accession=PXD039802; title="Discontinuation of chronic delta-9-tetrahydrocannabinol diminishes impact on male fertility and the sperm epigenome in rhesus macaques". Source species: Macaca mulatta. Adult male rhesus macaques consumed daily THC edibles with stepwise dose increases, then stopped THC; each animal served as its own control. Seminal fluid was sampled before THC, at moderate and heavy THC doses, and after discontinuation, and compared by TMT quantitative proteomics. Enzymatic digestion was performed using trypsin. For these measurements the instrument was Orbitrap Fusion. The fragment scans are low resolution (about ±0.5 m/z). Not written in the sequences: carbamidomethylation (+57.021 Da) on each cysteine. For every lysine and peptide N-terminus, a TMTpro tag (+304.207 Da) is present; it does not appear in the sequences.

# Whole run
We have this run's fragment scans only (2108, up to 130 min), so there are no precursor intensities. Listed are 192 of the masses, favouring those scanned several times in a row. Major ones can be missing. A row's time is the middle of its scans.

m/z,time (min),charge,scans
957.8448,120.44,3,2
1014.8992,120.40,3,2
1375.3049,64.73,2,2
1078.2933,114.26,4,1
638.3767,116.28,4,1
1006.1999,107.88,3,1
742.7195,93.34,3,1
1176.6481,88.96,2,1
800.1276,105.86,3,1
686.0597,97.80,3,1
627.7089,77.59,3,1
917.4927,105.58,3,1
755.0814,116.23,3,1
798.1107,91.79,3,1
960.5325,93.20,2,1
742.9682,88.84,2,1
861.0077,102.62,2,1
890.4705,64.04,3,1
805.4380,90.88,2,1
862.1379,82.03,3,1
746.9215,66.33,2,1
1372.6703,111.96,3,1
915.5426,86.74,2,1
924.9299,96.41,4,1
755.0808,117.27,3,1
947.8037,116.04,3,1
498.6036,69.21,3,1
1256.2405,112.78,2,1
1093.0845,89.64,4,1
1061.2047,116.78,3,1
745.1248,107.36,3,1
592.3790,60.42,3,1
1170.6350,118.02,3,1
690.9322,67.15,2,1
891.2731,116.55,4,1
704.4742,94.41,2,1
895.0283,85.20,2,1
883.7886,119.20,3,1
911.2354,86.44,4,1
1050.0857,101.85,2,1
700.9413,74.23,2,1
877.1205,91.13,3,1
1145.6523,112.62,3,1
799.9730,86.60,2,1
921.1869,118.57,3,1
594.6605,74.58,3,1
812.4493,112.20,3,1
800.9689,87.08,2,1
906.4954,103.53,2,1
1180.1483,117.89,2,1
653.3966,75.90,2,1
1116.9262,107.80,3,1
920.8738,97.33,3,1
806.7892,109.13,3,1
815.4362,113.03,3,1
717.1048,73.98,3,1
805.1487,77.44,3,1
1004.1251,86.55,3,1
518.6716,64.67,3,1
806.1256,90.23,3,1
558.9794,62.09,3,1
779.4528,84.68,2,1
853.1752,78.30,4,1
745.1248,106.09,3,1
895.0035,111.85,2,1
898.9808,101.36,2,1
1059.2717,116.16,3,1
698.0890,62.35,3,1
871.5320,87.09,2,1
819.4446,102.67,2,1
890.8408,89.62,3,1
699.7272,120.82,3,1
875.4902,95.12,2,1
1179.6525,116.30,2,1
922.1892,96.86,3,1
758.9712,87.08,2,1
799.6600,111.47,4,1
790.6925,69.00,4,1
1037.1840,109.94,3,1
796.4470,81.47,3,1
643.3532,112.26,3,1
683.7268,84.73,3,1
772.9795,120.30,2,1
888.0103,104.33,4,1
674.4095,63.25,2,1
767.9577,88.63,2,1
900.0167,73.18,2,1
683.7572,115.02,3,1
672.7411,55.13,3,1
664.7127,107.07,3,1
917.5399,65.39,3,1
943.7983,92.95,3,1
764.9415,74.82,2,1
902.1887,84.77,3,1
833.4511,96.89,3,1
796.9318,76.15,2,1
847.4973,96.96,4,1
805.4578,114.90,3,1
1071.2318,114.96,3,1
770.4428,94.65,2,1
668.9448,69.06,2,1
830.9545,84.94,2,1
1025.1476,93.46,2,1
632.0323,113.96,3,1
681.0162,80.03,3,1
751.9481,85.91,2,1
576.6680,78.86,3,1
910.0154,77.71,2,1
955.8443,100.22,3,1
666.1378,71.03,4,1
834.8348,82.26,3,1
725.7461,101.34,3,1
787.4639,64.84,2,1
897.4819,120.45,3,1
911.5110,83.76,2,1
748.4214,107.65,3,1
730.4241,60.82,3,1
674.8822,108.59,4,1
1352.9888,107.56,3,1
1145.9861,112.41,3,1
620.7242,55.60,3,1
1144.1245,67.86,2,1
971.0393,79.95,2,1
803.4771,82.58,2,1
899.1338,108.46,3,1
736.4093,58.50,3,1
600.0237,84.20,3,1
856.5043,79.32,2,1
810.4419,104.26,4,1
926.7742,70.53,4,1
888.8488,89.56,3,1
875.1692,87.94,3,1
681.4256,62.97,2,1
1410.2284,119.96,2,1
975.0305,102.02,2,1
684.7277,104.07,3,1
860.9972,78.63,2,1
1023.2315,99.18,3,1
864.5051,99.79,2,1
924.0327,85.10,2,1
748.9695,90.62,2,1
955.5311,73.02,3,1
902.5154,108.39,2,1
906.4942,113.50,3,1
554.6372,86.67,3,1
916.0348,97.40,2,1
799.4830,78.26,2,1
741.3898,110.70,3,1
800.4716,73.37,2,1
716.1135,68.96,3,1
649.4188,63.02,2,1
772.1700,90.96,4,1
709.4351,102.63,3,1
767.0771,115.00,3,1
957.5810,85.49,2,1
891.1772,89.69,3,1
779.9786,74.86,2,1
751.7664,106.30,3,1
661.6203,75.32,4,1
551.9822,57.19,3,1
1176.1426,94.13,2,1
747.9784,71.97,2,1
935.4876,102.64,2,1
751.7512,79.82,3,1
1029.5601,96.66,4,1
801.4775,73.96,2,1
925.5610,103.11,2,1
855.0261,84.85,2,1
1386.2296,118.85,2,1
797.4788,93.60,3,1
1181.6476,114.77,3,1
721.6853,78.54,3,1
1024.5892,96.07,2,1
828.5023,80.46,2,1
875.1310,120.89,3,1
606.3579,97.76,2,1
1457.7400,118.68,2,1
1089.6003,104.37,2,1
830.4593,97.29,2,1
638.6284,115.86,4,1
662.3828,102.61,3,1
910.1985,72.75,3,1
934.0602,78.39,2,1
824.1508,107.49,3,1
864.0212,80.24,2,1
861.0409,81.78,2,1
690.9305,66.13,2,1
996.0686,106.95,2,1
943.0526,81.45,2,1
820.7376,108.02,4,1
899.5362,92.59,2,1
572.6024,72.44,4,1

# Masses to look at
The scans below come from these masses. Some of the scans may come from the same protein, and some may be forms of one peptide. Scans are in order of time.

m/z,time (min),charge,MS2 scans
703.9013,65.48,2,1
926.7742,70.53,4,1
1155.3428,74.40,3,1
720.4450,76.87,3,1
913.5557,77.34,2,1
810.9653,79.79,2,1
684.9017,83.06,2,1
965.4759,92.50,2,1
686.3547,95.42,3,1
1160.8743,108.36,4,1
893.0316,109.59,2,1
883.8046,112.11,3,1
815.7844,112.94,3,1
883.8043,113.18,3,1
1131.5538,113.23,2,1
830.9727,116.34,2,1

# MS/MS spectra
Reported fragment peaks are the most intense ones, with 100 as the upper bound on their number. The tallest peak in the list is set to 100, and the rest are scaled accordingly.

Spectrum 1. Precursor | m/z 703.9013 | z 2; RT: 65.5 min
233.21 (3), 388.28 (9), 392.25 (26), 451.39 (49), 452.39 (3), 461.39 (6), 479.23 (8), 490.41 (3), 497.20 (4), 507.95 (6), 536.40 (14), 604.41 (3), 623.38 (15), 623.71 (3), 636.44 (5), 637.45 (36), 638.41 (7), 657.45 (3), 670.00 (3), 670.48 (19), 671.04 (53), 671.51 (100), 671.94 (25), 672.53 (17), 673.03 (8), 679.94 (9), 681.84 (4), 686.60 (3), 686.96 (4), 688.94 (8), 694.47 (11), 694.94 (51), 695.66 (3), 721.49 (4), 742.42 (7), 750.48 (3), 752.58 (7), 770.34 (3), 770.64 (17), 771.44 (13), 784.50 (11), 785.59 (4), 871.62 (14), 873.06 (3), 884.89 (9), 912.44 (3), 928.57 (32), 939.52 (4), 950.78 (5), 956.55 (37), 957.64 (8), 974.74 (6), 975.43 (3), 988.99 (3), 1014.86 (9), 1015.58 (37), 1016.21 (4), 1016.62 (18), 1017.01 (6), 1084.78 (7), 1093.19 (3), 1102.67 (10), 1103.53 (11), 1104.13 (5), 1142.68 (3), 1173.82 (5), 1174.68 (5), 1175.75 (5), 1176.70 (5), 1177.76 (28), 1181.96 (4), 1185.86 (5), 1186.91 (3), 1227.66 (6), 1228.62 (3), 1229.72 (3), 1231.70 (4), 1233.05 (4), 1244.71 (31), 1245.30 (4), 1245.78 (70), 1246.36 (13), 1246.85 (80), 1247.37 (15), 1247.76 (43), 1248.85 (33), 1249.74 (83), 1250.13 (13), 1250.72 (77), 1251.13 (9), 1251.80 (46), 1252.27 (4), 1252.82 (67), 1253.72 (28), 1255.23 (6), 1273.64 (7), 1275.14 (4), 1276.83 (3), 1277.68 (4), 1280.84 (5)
Fragment assignments:
ion	m/z
b1	392.25
y1	451.39
y1 isotope	452.39
b2-18	461.39
b2	479.23
b3	536.40
b4	623.38
y2	637.45
y2 isotope	638.41
prec-18^2	694.94
a5	742.42
y3	784.50
y3 isotope	785.59
y4	871.62
y5	928.57
b6	956.55
b6 isotope	957.64
y6	1015.58
What it could be:
#1 SSGSFWK - secure, 99%
From: Zinc-alpha-2-glycoprotein (AZGP1, F6YWS9)

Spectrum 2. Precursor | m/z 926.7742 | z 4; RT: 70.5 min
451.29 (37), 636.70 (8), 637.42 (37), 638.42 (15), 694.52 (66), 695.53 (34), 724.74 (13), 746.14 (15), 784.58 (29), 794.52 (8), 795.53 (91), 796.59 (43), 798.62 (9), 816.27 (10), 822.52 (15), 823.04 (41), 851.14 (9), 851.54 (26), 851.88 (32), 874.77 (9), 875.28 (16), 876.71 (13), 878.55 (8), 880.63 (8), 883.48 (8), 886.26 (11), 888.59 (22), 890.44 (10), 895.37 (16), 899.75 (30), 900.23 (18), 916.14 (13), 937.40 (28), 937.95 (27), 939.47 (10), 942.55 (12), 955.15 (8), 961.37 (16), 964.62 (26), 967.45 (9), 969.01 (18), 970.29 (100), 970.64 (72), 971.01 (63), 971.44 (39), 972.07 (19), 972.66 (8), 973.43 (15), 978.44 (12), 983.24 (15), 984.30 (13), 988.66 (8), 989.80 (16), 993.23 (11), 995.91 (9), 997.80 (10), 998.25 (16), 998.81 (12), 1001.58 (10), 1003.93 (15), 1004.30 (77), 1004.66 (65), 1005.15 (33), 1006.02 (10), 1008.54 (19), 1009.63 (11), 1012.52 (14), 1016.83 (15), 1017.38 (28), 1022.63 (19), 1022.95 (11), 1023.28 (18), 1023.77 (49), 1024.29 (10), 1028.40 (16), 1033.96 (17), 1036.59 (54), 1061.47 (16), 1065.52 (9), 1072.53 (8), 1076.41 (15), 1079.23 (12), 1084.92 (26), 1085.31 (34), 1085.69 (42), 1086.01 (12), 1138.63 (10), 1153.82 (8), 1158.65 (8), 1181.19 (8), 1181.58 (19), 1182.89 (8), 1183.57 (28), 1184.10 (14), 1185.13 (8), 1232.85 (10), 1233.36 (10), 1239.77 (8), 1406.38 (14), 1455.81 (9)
Fragment assignments:
ion	m/z
y1	451.29
y2	637.42
y2 isotope	638.42
y3	694.52
y3 isotope	695.53
y4	795.53
y4 isotope	796.59
b6^2	798.62
b20^3	970.29
b21^3	1004.30
y7	1008.54
y7 isotope	1009.63
y8	1065.52
b23^3	1085.31
b14^2	1232.85
y10	1239.77
What it could be:
#1 KTPVKEPNSENVDISSGGGVTGWK with an M+1 precursor - probable, 85%

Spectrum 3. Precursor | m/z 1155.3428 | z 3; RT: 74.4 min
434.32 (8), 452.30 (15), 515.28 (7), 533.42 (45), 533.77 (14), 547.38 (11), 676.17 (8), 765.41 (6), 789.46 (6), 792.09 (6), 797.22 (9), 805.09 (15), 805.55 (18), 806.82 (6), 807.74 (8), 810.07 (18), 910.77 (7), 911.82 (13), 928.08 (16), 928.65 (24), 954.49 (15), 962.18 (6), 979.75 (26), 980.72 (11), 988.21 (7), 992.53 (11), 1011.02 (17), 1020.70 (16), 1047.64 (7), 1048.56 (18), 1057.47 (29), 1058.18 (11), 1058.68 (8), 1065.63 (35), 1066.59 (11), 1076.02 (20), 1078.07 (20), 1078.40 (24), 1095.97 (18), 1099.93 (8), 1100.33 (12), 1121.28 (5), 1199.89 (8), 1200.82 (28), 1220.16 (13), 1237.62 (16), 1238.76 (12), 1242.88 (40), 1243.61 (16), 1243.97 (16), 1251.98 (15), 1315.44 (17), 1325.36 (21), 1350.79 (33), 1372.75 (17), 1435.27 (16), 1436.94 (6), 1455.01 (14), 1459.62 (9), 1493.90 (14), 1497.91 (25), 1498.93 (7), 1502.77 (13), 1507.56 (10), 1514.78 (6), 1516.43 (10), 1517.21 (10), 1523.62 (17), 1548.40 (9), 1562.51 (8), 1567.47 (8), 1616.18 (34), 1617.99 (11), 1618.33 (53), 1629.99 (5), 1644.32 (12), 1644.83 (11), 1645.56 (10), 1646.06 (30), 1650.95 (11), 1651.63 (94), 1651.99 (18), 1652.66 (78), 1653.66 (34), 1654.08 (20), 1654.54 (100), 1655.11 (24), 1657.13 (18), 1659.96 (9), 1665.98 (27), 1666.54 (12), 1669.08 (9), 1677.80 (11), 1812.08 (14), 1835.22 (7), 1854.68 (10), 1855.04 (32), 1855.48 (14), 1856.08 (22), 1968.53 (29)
Fragment assignments:
ion	m/z
b1	434.32
y6^2	533.42
b2	547.38
y9^2	676.17
y4-18	789.46
b6^2	805.55
y4	807.74
b3	979.75
b3 isotope	980.72
y6-18	1047.64
b10^2	1057.47
y6	1065.63
y6 isotope	1066.59
b13^2	1199.89
y8	1237.62
y8 isotope	1238.76
y16^2	1242.88
y9	1350.79
y10	1497.91
y10 isotope	1498.93
What it could be:
#1 ELKPTKPMQFLGDEETVRK with an M+1 precursor - favoured, 70%
#2 ELKPTKPMQ[Deamidated]FLGDEETVRK - outside chance, 20%
From: Phosphoglycerate mutase (PGAM2, G7MLE5)

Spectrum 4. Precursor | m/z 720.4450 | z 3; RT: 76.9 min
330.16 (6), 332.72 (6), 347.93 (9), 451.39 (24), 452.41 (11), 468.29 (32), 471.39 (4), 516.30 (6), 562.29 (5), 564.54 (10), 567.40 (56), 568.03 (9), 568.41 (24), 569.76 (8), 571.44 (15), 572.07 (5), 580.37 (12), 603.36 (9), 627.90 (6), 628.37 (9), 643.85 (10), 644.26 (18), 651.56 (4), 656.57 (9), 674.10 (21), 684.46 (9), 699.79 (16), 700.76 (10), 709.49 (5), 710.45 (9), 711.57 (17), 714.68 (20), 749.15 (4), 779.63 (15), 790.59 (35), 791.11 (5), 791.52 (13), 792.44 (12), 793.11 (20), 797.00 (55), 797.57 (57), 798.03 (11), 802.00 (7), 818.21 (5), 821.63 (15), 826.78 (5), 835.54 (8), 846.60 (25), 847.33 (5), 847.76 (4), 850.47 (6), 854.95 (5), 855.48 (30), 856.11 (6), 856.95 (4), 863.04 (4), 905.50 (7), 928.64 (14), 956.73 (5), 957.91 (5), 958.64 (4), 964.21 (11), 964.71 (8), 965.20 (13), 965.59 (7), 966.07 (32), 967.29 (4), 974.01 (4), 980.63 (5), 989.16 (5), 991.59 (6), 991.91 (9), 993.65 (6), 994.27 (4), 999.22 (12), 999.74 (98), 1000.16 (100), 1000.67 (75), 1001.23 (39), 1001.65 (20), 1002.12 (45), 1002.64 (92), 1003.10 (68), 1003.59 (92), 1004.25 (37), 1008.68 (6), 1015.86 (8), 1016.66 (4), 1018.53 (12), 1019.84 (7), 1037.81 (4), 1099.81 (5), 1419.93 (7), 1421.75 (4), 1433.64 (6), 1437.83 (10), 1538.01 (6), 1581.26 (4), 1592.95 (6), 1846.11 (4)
Fragment assignments:
ion	m/z
y1	451.39
b1	468.29
b2	567.40
y4^2	571.44
y2	580.37
y5^2	628.37
y6^2	684.46
y3	709.49
prec-18^3	714.68
b8^2	790.59
y8^2	797.00
b9^2	855.48
b5	905.50
b6	1018.53
y8	1592.95
What it could be:
#1 YVPQLLKEEK - secure, 99%
From: NAD(P)(+)--arginine ADP-ribosyltransferase (ART3, A0A5F8AMS9)

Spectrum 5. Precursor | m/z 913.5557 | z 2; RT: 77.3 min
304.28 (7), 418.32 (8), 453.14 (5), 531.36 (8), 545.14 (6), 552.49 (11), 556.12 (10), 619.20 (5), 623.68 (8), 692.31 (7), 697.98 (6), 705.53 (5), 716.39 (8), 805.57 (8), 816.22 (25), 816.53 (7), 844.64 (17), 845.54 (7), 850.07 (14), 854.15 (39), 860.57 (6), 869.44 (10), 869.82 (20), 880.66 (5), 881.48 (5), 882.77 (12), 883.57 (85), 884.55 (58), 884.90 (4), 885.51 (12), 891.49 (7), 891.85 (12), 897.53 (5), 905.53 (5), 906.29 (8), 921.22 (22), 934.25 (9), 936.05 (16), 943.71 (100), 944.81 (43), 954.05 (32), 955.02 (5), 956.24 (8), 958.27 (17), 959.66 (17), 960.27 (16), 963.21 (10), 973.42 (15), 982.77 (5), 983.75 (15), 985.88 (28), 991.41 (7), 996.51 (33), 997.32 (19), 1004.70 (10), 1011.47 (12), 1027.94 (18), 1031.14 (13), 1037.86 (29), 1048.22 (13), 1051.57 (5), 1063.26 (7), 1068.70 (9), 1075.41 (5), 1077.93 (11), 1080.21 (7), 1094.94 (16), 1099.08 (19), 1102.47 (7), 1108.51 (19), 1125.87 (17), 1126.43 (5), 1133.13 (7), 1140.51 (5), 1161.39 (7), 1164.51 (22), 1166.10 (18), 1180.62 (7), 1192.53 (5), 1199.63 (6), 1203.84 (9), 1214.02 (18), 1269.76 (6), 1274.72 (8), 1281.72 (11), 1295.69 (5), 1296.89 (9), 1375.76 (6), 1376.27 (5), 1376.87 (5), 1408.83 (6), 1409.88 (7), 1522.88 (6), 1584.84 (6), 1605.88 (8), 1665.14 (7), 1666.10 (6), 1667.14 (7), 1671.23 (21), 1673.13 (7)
Fragment assignments:
ion	m/z
b1	418.32
b2	531.36
y2	552.49
y7^2	556.12
y3	623.68
b4	716.39
b5	844.64
b5 isotope	845.54
y5	883.57
y5 isotope	884.55
b6	943.71
b6 isotope	944.81
y6	982.77
b8	1203.84
b9	1274.72
y9	1295.69
b10	1375.76
y10	1408.83
What it could be:
#1 ILGQQVPYATK - secure, 99%
From: Chitinase-3-like protein 1 (EGK_01783, A0A8J8YDZ9)

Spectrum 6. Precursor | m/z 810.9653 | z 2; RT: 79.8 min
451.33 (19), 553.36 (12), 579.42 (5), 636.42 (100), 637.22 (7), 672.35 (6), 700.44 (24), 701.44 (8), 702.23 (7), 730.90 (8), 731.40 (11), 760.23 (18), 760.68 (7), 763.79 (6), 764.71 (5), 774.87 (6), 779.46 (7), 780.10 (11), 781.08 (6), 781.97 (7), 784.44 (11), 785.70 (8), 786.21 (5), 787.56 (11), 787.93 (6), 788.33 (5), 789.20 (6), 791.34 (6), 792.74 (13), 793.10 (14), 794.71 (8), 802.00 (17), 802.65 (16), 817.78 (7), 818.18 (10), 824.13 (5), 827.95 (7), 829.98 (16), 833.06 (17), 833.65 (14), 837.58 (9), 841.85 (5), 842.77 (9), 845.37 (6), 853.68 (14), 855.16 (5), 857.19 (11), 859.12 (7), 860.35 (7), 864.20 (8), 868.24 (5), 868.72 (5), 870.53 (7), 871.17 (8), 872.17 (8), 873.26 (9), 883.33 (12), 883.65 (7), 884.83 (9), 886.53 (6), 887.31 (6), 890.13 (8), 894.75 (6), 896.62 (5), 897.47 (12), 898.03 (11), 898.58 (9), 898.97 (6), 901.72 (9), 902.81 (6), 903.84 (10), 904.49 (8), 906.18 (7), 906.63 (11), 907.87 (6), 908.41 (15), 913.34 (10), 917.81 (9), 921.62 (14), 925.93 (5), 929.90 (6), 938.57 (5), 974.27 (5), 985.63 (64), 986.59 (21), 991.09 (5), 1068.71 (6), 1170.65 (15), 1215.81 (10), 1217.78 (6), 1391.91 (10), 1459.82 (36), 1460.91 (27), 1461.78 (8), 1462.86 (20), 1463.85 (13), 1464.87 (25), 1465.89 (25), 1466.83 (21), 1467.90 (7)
Fragment assignments:
ion	m/z
y1	451.33
b2	553.36
y2	579.42
y3	636.42
a3	672.35
b3	700.44
b3 isotope	701.44
prec-18^2	802.00
b5	870.53
y6-17	904.49
y6	921.62
b6	985.63
b6 isotope	986.59
y7	1068.71
b8	1170.65
y8	1215.81
What it could be:
#1 TFFLGDGQK - secure, 99%
From: Polypeptide N-acetylgalactosaminyltransferase (GALNT10, F7BKN0)

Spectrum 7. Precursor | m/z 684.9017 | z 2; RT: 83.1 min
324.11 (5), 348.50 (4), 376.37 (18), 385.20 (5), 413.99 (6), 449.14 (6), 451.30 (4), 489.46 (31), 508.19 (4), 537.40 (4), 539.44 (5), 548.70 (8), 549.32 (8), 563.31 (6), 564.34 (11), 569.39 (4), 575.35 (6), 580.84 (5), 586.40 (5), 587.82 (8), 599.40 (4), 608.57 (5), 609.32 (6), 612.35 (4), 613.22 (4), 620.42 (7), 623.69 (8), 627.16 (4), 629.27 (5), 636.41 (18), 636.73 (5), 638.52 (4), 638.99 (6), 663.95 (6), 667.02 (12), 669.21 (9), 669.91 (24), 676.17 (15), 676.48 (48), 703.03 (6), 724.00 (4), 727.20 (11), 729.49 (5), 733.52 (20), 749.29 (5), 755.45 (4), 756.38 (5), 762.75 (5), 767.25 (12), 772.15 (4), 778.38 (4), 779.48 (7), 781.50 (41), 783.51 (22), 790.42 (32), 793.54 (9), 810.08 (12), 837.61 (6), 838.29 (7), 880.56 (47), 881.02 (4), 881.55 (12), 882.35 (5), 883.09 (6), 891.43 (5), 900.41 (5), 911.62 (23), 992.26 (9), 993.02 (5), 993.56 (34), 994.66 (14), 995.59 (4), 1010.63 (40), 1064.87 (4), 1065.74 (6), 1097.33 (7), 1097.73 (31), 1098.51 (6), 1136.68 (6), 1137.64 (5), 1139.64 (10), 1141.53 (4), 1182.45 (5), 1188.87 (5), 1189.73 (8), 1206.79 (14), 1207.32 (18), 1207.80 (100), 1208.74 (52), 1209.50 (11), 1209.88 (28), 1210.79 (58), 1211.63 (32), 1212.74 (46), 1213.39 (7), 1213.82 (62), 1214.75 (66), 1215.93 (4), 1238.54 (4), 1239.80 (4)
Fragment assignments:
ion	m/z
b1	376.37
b2	489.46
y5-17	569.39
y5	586.40
a3	608.57
b3	636.41
prec-18^2	676.17
y6	733.52
b4	783.51
y7	880.56
b5	911.62
y8	993.56
y8 isotope	994.66
b6	1010.63
b7	1097.73
What it could be:
#1 AIFFQVSPR - secure, 99%
From: Receptor-type tyrosine-protein phosphatase gamma (PTPRG, F7EHH7)

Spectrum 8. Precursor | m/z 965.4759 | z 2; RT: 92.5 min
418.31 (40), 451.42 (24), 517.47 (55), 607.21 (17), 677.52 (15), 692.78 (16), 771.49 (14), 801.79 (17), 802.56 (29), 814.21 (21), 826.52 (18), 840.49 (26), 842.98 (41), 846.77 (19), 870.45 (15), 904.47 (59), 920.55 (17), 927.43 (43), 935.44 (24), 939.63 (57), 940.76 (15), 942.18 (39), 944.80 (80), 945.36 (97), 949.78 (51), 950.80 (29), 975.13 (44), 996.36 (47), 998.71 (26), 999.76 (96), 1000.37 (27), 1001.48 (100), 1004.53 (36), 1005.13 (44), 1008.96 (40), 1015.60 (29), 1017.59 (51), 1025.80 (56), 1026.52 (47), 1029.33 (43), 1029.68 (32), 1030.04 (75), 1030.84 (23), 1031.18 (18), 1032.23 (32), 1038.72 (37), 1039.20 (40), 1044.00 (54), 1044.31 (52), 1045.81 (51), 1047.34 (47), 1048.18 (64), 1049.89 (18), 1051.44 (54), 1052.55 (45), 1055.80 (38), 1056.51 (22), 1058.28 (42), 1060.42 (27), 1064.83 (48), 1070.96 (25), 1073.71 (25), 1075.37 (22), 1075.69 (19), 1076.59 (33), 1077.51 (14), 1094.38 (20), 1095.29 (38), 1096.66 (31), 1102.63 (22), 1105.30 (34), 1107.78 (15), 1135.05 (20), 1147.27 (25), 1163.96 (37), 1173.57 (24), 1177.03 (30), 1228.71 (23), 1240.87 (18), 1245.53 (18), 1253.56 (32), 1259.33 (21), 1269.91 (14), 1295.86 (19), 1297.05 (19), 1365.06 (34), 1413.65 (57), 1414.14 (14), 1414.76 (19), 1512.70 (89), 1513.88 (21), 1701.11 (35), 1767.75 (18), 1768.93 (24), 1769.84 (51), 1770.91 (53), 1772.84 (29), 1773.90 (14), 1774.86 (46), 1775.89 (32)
Fragment assignments:
ion	m/z
b1	418.31
b2	517.47
b3	677.52
y6	826.52
b4	840.49
y7	927.43
b7-18	1173.57
y9	1253.56
y10	1413.65
y11	1512.70
y11 isotope	1513.88
What it could be:
#1 LVCYYTSWSQYR - probable, 90%
From: Chitinase-3-like protein 1 (EGK_01783, A0A8J8YDZ9)

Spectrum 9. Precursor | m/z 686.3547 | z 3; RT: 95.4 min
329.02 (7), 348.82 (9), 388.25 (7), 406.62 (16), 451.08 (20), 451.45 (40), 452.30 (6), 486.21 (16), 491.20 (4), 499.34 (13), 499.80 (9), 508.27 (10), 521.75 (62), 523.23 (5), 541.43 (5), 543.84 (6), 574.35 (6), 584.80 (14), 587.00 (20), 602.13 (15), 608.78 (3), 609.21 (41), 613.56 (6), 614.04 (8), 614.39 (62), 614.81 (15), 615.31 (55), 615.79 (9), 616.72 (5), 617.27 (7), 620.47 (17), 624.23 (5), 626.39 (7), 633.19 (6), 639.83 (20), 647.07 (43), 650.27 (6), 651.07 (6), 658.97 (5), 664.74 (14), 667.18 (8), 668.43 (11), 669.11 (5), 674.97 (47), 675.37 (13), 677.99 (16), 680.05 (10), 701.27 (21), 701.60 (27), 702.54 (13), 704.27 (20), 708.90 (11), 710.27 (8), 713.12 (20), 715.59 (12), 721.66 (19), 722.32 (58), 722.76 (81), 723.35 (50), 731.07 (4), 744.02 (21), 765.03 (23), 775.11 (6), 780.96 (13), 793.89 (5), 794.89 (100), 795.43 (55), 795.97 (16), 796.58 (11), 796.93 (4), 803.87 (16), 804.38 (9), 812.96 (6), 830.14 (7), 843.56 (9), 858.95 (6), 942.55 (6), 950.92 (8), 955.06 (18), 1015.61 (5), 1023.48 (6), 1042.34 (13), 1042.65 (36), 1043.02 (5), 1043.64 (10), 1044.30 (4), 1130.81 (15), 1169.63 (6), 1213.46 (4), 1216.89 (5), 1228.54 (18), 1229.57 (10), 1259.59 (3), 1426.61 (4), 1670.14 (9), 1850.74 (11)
Fragment assignments:
ion	m/z
b3^2	348.82
y1	451.45
y1 isotope	452.30
b5^2	486.21
y5-18^2	499.34
y5^2	508.27
b6^2	521.75
y6^2	543.84
y2	614.39
b7^2	614.81
y7^2	617.27
a3	668.43
y3	701.60
y3 isotope	702.54
b9^2	722.76
b10-18^2	794.89
y5	1015.61
b6	1042.65
b7	1228.54
b7 isotope	1229.57
b9-17	1426.61
What it could be:
#1 EMMQFAWQSYK - probable, 90%
From: alpha-1,2-Mannosidase (MAN1C1, A0A5K1V073)

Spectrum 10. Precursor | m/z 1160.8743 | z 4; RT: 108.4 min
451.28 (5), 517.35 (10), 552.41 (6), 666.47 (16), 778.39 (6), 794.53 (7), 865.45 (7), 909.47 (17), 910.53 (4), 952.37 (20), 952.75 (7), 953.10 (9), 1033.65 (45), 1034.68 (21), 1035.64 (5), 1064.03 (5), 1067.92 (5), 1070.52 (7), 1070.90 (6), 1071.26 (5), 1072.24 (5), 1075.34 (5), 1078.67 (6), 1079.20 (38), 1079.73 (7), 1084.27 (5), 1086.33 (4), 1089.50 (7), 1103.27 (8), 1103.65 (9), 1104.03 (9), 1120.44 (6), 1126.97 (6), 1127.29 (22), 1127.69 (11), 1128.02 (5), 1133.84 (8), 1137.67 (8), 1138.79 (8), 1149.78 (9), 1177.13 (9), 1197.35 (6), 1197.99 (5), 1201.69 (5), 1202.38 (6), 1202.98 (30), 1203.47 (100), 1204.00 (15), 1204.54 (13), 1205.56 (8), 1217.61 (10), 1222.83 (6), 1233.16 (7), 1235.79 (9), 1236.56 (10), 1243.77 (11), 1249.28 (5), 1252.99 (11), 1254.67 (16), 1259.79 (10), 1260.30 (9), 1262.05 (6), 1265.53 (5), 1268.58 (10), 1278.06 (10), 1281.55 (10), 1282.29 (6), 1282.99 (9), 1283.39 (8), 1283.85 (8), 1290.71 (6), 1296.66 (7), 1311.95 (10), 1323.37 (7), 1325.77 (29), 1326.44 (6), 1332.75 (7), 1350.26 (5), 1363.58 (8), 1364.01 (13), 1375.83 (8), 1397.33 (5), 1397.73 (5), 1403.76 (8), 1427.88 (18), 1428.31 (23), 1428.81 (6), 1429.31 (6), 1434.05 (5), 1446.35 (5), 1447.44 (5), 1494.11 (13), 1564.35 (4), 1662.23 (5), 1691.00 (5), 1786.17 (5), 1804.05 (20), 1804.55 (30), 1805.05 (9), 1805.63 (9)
Fragment assignments:
ion	m/z
y1	451.28
y7^2	517.35
y2	552.41
y3	666.47
y5	865.45
b4	909.47
b4 isotope	910.53
y7	1033.65
y7 isotope	1034.68
b19^3	1103.65
b20^3	1127.69
b22^3	1203.47
b23^3	1235.79
y9-18	1243.77
b26^3	1325.77
y10	1332.75
b27^3	1364.01
b15^2	1428.31
y22^2	1564.35
y14	1786.17
b22^2	1804.55
What it could be:
#1 YYYDGKDYIEFN[Deamidated]KEIPAWVALDPAAQNTK - uncertain, 50%
#2 YYYDGKDYIEFNKEIPAWVALDPAAQNTK with an M+1 precursor - outside chance, 35%
From: Zinc-alpha-2-glycoprotein (AZGP1, F6YWS9)

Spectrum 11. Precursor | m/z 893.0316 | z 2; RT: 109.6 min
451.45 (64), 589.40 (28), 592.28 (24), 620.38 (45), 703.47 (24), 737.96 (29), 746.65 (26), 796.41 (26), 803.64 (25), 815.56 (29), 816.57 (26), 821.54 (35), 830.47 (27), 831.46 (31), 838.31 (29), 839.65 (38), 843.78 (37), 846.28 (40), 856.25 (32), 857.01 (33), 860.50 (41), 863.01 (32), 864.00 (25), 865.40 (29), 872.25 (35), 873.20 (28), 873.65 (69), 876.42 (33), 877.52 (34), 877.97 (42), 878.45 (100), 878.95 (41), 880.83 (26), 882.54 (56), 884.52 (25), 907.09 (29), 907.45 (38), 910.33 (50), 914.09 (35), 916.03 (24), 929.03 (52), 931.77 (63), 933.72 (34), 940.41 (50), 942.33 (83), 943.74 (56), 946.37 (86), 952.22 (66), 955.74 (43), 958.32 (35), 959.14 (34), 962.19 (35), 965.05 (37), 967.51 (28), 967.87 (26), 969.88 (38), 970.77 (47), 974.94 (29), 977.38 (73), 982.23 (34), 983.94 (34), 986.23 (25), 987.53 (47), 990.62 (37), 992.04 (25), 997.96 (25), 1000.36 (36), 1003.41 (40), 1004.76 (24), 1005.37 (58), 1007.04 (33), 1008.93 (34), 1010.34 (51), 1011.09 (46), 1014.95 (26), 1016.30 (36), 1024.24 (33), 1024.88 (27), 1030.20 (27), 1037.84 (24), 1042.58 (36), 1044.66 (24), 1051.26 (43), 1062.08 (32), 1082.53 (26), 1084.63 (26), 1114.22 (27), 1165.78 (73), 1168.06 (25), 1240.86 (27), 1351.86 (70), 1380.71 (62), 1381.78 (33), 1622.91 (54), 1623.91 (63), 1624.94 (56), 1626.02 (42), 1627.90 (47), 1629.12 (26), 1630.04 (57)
Fragment assignments:
ion	m/z
a2	592.28
b2	620.38
b4	830.47
b5	943.74
y9	955.74
b6	1042.58
y11	1165.78
b8	1240.86
y12	1351.86
What it could be:
#1 EWPLLVVVPSSVR - probable, 90%
From: SWI/SNF-related matrix-associated actin-dependent regulator of chromatin subfamily A-like protein 1 (SMARCAL1, F7CQX8)

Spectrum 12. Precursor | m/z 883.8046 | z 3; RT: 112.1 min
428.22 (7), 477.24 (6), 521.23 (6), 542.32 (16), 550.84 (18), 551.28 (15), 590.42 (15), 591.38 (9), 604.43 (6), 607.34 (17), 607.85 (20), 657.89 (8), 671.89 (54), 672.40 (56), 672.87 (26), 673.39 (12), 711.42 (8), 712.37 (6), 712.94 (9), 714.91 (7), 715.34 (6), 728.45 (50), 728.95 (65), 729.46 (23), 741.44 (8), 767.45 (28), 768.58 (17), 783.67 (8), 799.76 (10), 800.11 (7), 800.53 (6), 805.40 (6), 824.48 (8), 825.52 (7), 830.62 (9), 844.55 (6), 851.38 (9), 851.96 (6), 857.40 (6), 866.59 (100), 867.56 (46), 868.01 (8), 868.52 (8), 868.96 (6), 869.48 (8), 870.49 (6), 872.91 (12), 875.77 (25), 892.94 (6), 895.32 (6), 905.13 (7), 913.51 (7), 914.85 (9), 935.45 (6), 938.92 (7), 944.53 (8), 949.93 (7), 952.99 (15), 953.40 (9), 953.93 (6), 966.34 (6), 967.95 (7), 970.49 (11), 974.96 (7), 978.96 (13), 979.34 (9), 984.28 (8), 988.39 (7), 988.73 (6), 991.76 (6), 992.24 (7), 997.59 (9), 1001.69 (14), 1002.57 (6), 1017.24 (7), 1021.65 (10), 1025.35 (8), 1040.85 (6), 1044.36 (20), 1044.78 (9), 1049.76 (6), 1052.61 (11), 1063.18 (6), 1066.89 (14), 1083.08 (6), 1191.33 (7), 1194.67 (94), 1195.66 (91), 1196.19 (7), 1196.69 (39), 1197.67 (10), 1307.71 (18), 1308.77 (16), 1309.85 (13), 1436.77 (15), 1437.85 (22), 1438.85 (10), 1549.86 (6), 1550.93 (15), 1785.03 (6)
Fragment assignments:
ion	m/z
b2	521.23
b7^2	550.84
b8^2	607.85
b9^2	671.89
y6	711.42
b10^2	728.45
b4	767.45
b4 isotope	768.58
y7	824.48
b5	866.59
b5 isotope	867.56
b13^2	913.51
b14^2	970.49
y17^2	991.76
y10	1194.67
y11	1307.71
y11 isotope	1308.77
y12	1436.77
b10-18	1437.85
b10-18 isotope	1438.85
y13	1549.86
What it could be:
#1 SEFVVPHLELPSWLTTGNYR - secure, 99%
From: Ganglioside GM2 activator (GM2A, F6WMW1)

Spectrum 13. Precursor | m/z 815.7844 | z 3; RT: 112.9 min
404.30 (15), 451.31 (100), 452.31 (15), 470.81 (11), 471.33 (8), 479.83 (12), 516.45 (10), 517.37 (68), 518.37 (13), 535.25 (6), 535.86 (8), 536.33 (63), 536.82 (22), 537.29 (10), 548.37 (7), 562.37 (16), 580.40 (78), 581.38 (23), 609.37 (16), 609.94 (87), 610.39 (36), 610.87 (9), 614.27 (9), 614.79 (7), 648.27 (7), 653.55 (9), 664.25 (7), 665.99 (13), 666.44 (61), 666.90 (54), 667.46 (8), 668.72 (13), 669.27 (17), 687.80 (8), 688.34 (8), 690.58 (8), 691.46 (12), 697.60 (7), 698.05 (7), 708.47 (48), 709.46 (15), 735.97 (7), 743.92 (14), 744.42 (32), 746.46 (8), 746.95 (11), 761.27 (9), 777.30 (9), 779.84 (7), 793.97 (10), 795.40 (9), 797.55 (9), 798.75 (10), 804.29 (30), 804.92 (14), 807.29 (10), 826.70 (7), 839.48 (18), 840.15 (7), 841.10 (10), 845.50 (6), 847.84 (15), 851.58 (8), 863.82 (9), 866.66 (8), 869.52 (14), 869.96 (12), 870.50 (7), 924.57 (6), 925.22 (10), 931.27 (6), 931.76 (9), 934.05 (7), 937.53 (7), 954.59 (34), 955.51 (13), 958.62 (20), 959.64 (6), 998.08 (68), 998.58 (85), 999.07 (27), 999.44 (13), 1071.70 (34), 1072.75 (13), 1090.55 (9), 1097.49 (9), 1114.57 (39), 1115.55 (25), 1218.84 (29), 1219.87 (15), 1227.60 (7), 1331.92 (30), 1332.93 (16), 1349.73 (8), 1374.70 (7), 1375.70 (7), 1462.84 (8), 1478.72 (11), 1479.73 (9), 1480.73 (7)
Fragment assignments:
ion	m/z
b1	404.30
y1	451.31
y1 isotope	452.31
b2	517.37
b2 isotope	518.37
b8^2	536.33
y2-18	562.37
y2	580.40
y2 isotope	581.38
b9^2	609.94
b4-18	653.55
b10^2	666.44
y8^2	687.80
y3-17	691.46
y3	708.47
y3 isotope	709.46
y9^2	744.42
b11^2	746.46
b12^2	804.29
y4	839.48
b6	845.50
b13^2	869.52
b14-18^2	924.57
y5-17	937.53
y5	954.59
y5 isotope	955.51
b7	958.62
b7 isotope	959.64
b15^2	998.08
b8	1071.70
b8 isotope	1072.75
y6-17	1097.49
y6	1114.57
y6 isotope	1115.55
b9	1218.84
b9 isotope	1219.87
y7	1227.60
b10	1331.92
b10 isotope	1332.93
y8	1374.70
y8 isotope	1375.70
What it could be:
#1 VLPGSSILFLCDMQEK - secure, 99%
From: Isochorismatase domain-containing protein 2, mitochondrial isoform 1 (ISOC2, H9FZW2)

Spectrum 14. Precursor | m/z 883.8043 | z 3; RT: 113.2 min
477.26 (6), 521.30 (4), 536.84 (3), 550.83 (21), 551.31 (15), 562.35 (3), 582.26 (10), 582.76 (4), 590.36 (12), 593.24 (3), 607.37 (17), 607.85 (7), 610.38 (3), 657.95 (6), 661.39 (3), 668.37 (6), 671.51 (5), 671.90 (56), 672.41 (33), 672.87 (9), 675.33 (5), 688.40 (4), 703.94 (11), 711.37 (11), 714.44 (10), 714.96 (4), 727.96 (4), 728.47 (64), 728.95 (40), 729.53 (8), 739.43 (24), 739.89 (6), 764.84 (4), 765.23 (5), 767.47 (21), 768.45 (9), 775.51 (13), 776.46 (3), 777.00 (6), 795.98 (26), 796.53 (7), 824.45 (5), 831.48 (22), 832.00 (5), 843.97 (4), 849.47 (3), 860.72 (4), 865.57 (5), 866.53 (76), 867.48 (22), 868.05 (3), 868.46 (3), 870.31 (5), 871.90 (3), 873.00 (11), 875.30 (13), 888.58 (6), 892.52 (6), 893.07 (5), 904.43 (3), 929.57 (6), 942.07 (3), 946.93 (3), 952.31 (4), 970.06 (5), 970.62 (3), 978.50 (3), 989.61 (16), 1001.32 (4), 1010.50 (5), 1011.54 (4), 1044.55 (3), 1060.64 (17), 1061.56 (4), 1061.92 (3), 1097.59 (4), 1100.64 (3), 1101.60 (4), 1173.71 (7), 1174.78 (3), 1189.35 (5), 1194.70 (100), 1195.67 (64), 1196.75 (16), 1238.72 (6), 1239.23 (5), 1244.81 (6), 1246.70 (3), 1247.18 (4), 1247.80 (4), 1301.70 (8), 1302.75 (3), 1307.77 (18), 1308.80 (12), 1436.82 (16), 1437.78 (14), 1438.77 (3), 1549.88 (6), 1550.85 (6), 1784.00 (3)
The same precursor as scan 12. The peaks in common include scan 12's b10^2, b14^2, y6, y7, y10, y11, y12 and y13.
Fragment assignments:
ion	m/z
b2	521.30
b7^2	550.83
b8^2	607.37
y5	610.38
b3	668.37
b9^2	671.90
y6	711.37
b10^2	728.47
a4	739.43
b4	767.47
b4 isotope	768.45
y13^2	775.51
b11^2	777.00
y7	824.45
y14^2	843.97
b5	866.53
b5 isotope	867.48
y15^2	892.52
y16^2	942.07
b14^2	970.06
y8	1010.50
y8 isotope	1011.54
y9	1097.59
b7	1100.64
y10	1194.70
y10 isotope	1195.67
y11	1307.77
y11 isotope	1308.80
y12	1436.82
y12 isotope	1437.78
y13	1549.88
y13 isotope	1550.85
y15	1784.00
What it could be:
#1 SEFVVPHLELPSWLTTGNYR - secure, 99%
From: Ganglioside GM2 activator (GM2A, F6WMW1)

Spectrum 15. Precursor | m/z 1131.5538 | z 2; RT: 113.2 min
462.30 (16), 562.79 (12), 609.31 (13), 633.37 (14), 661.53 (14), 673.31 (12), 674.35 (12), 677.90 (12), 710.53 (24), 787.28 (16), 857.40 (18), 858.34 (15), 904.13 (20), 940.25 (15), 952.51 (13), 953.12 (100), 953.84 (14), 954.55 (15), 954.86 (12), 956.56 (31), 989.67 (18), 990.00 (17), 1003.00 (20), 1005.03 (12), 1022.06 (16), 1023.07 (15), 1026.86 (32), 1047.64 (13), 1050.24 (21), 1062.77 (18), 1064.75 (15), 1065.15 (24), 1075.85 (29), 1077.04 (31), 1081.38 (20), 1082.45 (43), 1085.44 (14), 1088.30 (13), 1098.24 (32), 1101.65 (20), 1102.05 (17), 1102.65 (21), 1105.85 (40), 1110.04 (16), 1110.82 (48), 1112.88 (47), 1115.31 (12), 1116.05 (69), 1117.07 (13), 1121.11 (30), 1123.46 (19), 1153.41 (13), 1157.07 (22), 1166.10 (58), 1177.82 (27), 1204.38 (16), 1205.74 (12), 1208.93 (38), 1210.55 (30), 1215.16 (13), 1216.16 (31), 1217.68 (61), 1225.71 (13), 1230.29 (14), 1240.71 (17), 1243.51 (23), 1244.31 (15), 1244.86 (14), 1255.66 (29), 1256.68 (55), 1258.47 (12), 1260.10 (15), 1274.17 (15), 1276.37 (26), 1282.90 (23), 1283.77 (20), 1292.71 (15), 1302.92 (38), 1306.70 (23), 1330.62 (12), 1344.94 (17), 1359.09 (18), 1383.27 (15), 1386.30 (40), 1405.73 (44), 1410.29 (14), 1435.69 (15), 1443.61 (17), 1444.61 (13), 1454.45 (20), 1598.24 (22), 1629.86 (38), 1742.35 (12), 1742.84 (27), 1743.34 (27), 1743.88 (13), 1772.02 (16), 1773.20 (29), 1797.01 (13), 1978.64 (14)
Fragment assignments:
ion	m/z
y3	462.30
y4	609.31
b4	633.37
y5	710.53
y6	857.40
y7	956.56
b7	1047.64
b9	1306.70
b10	1405.73
y11	1443.61
y11 isotope	1444.61
y12	1629.86
y14	1772.02
What it could be:
#1 GEAAWNNMQVFTFTWR - probable, 90%
From: Polypeptide N-acetylgalactosaminyltransferase (GALNT10, F7BKN0)

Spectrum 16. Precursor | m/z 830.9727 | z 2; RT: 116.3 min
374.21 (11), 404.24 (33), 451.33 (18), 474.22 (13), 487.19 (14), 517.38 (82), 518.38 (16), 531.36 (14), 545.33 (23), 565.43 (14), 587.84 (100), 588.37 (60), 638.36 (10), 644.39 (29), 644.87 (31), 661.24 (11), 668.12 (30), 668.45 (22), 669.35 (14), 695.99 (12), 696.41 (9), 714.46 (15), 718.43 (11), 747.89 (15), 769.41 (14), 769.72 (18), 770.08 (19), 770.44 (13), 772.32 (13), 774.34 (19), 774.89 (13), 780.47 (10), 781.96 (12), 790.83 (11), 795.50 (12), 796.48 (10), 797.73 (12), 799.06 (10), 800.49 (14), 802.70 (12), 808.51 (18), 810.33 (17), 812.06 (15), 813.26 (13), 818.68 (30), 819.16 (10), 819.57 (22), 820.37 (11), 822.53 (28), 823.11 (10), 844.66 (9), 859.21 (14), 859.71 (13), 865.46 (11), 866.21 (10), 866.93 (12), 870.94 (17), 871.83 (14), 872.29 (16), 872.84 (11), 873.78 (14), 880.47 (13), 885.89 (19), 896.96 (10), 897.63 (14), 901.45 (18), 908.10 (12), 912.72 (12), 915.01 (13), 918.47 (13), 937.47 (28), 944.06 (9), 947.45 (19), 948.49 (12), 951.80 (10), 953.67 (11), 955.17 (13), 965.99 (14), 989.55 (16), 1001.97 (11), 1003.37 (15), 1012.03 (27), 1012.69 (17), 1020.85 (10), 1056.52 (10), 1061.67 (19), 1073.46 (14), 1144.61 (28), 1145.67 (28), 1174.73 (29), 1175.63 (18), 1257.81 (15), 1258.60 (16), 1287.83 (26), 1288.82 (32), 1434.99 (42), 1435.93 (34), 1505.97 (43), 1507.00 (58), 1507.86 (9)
Fragment assignments:
ion	m/z
y3	374.21
b1	404.24
y4	487.19
b2	517.38
b2 isotope	518.38
y6	714.46
b5-18	800.49
b5	818.68
b6	947.45
b6 isotope	948.49
b7	1061.67
y10	1144.61
b8	1174.73
b8 isotope	1175.63
y11	1257.81
b9	1287.83
b10	1434.99
b10 isotope	1435.93
b11	1505.97
What it could be:
#1 VLPGFENILFAH - secure, 99%
From: Phospholipase B-like (PLBD1, F6TC57)

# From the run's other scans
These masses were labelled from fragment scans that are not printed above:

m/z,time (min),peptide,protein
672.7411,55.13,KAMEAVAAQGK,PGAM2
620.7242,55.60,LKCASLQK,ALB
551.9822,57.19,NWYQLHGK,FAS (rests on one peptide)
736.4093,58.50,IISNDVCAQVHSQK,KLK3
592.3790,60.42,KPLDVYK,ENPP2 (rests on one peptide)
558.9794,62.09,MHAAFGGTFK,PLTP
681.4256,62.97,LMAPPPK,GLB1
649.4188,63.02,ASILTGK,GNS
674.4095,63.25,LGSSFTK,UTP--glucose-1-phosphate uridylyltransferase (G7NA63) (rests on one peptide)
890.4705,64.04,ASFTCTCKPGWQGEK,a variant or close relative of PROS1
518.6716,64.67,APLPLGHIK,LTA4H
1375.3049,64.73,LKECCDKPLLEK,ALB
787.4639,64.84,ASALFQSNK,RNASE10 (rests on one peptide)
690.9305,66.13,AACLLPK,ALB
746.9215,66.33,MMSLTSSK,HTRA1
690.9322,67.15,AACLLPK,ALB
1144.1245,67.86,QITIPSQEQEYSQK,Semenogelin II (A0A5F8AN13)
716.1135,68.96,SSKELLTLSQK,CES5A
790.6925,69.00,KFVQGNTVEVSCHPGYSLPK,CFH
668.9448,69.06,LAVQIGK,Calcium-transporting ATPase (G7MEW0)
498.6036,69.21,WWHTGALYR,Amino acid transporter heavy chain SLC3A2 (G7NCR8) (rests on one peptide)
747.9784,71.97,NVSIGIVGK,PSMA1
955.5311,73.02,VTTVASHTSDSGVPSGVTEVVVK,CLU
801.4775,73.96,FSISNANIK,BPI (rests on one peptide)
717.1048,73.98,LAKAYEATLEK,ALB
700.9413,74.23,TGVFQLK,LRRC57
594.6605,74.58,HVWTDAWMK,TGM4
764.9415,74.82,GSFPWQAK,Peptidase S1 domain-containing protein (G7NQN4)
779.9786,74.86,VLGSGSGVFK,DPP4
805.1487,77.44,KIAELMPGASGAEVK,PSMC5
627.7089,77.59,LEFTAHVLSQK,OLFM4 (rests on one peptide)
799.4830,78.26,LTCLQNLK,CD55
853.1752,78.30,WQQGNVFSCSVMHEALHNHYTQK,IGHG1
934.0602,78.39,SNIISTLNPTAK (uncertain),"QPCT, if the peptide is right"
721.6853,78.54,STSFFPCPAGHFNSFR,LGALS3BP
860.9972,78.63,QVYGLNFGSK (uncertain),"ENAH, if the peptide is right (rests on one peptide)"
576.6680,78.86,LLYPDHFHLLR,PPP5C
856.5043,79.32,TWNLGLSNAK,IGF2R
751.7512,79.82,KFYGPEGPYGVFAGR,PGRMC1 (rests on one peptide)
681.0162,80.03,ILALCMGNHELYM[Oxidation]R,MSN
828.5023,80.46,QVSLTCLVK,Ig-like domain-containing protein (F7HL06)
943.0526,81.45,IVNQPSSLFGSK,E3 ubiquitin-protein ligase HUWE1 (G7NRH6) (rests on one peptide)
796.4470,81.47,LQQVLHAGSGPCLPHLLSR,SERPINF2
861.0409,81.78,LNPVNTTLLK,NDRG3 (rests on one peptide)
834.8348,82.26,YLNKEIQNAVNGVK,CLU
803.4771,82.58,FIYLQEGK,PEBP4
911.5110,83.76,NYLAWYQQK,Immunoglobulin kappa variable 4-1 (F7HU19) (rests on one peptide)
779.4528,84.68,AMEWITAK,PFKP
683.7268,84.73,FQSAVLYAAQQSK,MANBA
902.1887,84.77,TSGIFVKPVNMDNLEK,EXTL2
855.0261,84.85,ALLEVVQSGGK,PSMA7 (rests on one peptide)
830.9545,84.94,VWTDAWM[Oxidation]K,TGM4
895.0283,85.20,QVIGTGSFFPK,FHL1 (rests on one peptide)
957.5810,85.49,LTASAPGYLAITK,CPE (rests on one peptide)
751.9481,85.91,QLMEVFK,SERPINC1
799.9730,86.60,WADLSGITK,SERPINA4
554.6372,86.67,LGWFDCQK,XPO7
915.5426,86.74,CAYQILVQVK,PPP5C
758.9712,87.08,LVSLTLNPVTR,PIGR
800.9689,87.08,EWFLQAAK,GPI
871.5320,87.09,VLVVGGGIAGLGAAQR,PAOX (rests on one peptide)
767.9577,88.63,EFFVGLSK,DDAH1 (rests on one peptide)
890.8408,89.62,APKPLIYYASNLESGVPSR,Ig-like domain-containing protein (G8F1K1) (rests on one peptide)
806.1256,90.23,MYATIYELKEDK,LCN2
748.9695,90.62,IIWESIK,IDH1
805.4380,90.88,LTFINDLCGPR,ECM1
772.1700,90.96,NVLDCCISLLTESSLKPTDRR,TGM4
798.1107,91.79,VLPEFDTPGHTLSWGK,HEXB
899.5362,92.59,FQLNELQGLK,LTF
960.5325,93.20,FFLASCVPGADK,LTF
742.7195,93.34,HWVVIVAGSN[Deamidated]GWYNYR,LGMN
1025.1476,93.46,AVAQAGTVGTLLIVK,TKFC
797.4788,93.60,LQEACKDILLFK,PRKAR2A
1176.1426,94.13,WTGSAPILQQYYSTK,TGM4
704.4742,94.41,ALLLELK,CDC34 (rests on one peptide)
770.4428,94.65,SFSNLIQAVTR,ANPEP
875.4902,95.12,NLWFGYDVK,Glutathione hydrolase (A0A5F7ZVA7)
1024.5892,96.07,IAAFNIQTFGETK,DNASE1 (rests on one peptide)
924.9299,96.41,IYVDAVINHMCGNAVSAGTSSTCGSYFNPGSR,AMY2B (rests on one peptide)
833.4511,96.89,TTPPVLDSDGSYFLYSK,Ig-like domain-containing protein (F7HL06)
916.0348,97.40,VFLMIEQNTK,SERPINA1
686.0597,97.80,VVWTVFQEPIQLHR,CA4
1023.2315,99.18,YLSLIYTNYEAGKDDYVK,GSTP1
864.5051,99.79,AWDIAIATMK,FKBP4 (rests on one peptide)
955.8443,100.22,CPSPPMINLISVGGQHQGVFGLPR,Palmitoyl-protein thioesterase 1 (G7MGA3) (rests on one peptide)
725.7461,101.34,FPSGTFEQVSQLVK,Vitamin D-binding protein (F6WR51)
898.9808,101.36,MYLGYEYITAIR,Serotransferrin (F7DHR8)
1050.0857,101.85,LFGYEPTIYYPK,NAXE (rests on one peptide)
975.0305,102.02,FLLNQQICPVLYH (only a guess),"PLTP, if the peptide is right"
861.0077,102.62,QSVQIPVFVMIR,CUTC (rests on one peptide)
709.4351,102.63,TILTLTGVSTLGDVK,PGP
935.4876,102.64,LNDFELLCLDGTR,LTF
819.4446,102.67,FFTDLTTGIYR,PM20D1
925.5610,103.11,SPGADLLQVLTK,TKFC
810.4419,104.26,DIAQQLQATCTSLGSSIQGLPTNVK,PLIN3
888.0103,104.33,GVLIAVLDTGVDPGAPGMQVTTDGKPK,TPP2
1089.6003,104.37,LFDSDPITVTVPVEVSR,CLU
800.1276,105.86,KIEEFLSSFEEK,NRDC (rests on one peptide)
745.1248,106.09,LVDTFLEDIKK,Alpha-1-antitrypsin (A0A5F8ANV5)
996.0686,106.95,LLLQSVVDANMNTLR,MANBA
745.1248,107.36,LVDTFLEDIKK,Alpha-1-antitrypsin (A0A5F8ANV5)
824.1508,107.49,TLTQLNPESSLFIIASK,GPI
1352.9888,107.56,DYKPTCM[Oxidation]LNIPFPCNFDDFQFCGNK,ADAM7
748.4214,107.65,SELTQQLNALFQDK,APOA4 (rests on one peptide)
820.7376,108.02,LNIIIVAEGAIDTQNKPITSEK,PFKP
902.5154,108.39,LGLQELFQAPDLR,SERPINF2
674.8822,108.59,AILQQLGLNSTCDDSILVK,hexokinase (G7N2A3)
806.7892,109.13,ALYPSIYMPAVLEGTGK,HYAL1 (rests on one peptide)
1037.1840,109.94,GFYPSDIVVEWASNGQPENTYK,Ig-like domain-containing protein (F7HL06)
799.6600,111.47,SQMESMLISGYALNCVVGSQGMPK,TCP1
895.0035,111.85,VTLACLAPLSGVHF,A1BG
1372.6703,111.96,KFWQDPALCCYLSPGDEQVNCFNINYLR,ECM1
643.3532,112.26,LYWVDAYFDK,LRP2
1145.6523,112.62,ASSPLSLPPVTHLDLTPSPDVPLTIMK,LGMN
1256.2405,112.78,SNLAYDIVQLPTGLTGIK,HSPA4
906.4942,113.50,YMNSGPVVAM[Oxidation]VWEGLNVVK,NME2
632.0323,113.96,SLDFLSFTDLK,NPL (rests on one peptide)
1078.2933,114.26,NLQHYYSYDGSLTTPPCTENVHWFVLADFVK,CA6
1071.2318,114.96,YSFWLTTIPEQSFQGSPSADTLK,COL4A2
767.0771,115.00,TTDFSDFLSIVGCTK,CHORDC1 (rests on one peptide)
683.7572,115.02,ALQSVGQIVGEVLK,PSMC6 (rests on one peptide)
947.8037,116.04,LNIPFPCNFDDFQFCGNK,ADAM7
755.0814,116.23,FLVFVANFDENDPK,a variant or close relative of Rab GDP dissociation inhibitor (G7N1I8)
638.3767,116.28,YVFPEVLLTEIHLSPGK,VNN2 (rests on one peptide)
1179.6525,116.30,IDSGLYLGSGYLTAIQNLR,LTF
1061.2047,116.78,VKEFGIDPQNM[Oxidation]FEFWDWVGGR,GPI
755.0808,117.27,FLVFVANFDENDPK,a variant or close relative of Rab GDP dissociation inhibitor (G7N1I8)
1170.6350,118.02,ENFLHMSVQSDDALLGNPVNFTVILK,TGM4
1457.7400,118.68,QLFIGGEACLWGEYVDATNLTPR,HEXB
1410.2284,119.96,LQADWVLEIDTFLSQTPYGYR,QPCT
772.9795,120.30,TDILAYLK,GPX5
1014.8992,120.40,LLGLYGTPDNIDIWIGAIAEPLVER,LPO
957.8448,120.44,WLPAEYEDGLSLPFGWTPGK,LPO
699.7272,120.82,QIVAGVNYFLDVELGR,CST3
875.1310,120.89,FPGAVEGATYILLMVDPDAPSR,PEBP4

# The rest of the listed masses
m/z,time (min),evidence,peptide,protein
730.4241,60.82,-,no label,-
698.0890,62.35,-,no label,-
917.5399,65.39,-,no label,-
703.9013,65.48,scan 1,SSGSFWK,AZGP1
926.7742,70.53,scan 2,KTPVKEPNSENVDISSGGGVTGWK with an M+1 precursor,-
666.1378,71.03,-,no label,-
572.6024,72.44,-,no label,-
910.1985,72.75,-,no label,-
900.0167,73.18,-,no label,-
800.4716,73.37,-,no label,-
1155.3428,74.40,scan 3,ELKPTKPMQFLGDEETVRK with an M+1 precursor (uncertain),PGAM2
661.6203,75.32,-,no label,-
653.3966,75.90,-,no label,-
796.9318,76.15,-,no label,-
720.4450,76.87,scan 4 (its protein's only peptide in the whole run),YVPQLLKEEK,ART3 (rests on one peptide)
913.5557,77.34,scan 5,ILGQQVPYATK,Chitinase-3-like protein 1 (A0A8J8YDZ9)
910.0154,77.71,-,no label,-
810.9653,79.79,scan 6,TFFLGDGQK,GALNT10
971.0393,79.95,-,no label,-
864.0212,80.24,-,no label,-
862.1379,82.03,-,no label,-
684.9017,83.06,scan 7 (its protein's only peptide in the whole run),AIFFQVSPR,PTPRG (rests on one peptide)
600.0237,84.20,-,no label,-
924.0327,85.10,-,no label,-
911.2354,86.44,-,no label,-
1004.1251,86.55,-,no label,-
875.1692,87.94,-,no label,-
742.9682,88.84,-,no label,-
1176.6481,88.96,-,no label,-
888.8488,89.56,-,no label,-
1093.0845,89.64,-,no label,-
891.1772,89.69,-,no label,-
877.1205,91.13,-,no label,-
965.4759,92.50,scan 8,LVCYYTSWSQYR,Chitinase-3-like protein 1 (A0A8J8YDZ9)
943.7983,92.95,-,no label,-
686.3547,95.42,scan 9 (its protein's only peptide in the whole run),EMMQFAWQSYK,MAN1C1 (rests on one peptide)
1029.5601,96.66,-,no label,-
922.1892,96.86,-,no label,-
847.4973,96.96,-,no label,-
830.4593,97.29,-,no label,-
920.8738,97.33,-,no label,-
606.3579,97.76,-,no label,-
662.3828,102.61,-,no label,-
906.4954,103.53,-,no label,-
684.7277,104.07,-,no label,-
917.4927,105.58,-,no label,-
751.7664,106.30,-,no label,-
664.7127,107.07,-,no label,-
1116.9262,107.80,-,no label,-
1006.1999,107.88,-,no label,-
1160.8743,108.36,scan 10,YYYDGKDYIEFN[Deamidated]KEIPAWVALDPAAQNTK (uncertain),AZGP1
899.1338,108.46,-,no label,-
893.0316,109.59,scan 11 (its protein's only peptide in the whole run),EWPLLVVVPSSVR,SMARCAL1 (rests on one peptide)
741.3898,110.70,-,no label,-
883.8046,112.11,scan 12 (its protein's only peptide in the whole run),SEFVVPHLELPSWLTTGNYR,GM2A (rests on one peptide)
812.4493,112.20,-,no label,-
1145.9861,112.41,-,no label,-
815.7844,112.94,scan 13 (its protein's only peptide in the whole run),VLPGSSILFLCDMQEK,ISOC2 (rests on one peptide)
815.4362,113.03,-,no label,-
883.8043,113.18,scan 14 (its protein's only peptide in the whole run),SEFVVPHLELPSWLTTGNYR,GM2A (rests on one peptide)
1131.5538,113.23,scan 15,GEAAWNNMQVFTFTWR,GALNT10
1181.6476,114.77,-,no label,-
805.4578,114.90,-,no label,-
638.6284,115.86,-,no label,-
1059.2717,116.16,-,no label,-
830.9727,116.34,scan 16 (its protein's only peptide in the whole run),VLPGFENILFAH,PLBD1 (rests on one peptide)
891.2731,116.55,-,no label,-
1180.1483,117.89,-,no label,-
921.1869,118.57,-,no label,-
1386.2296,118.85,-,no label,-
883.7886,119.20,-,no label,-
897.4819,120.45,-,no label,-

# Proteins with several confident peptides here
- Scans 1 and 10: 2 peptides of Zinc-alpha-2-glycoprotein (AZGP1, F6YWS9). These scans cover residues 130-165 of its 322 residues.
- Scans 5 and 8: 2 peptides of Chitinase-3-like protein 1 (EGK_01783, A0A8J8YDZ9). These scans cover residues 24-35 and 311-321 of its 383 residues.
- Scans 6 and 15: 2 peptides of Polypeptide N-acetylgalactosaminyltransferase (GALNT10, F7BKN0). These scans cover residues 62-70 and 493-508 of its 603 residues.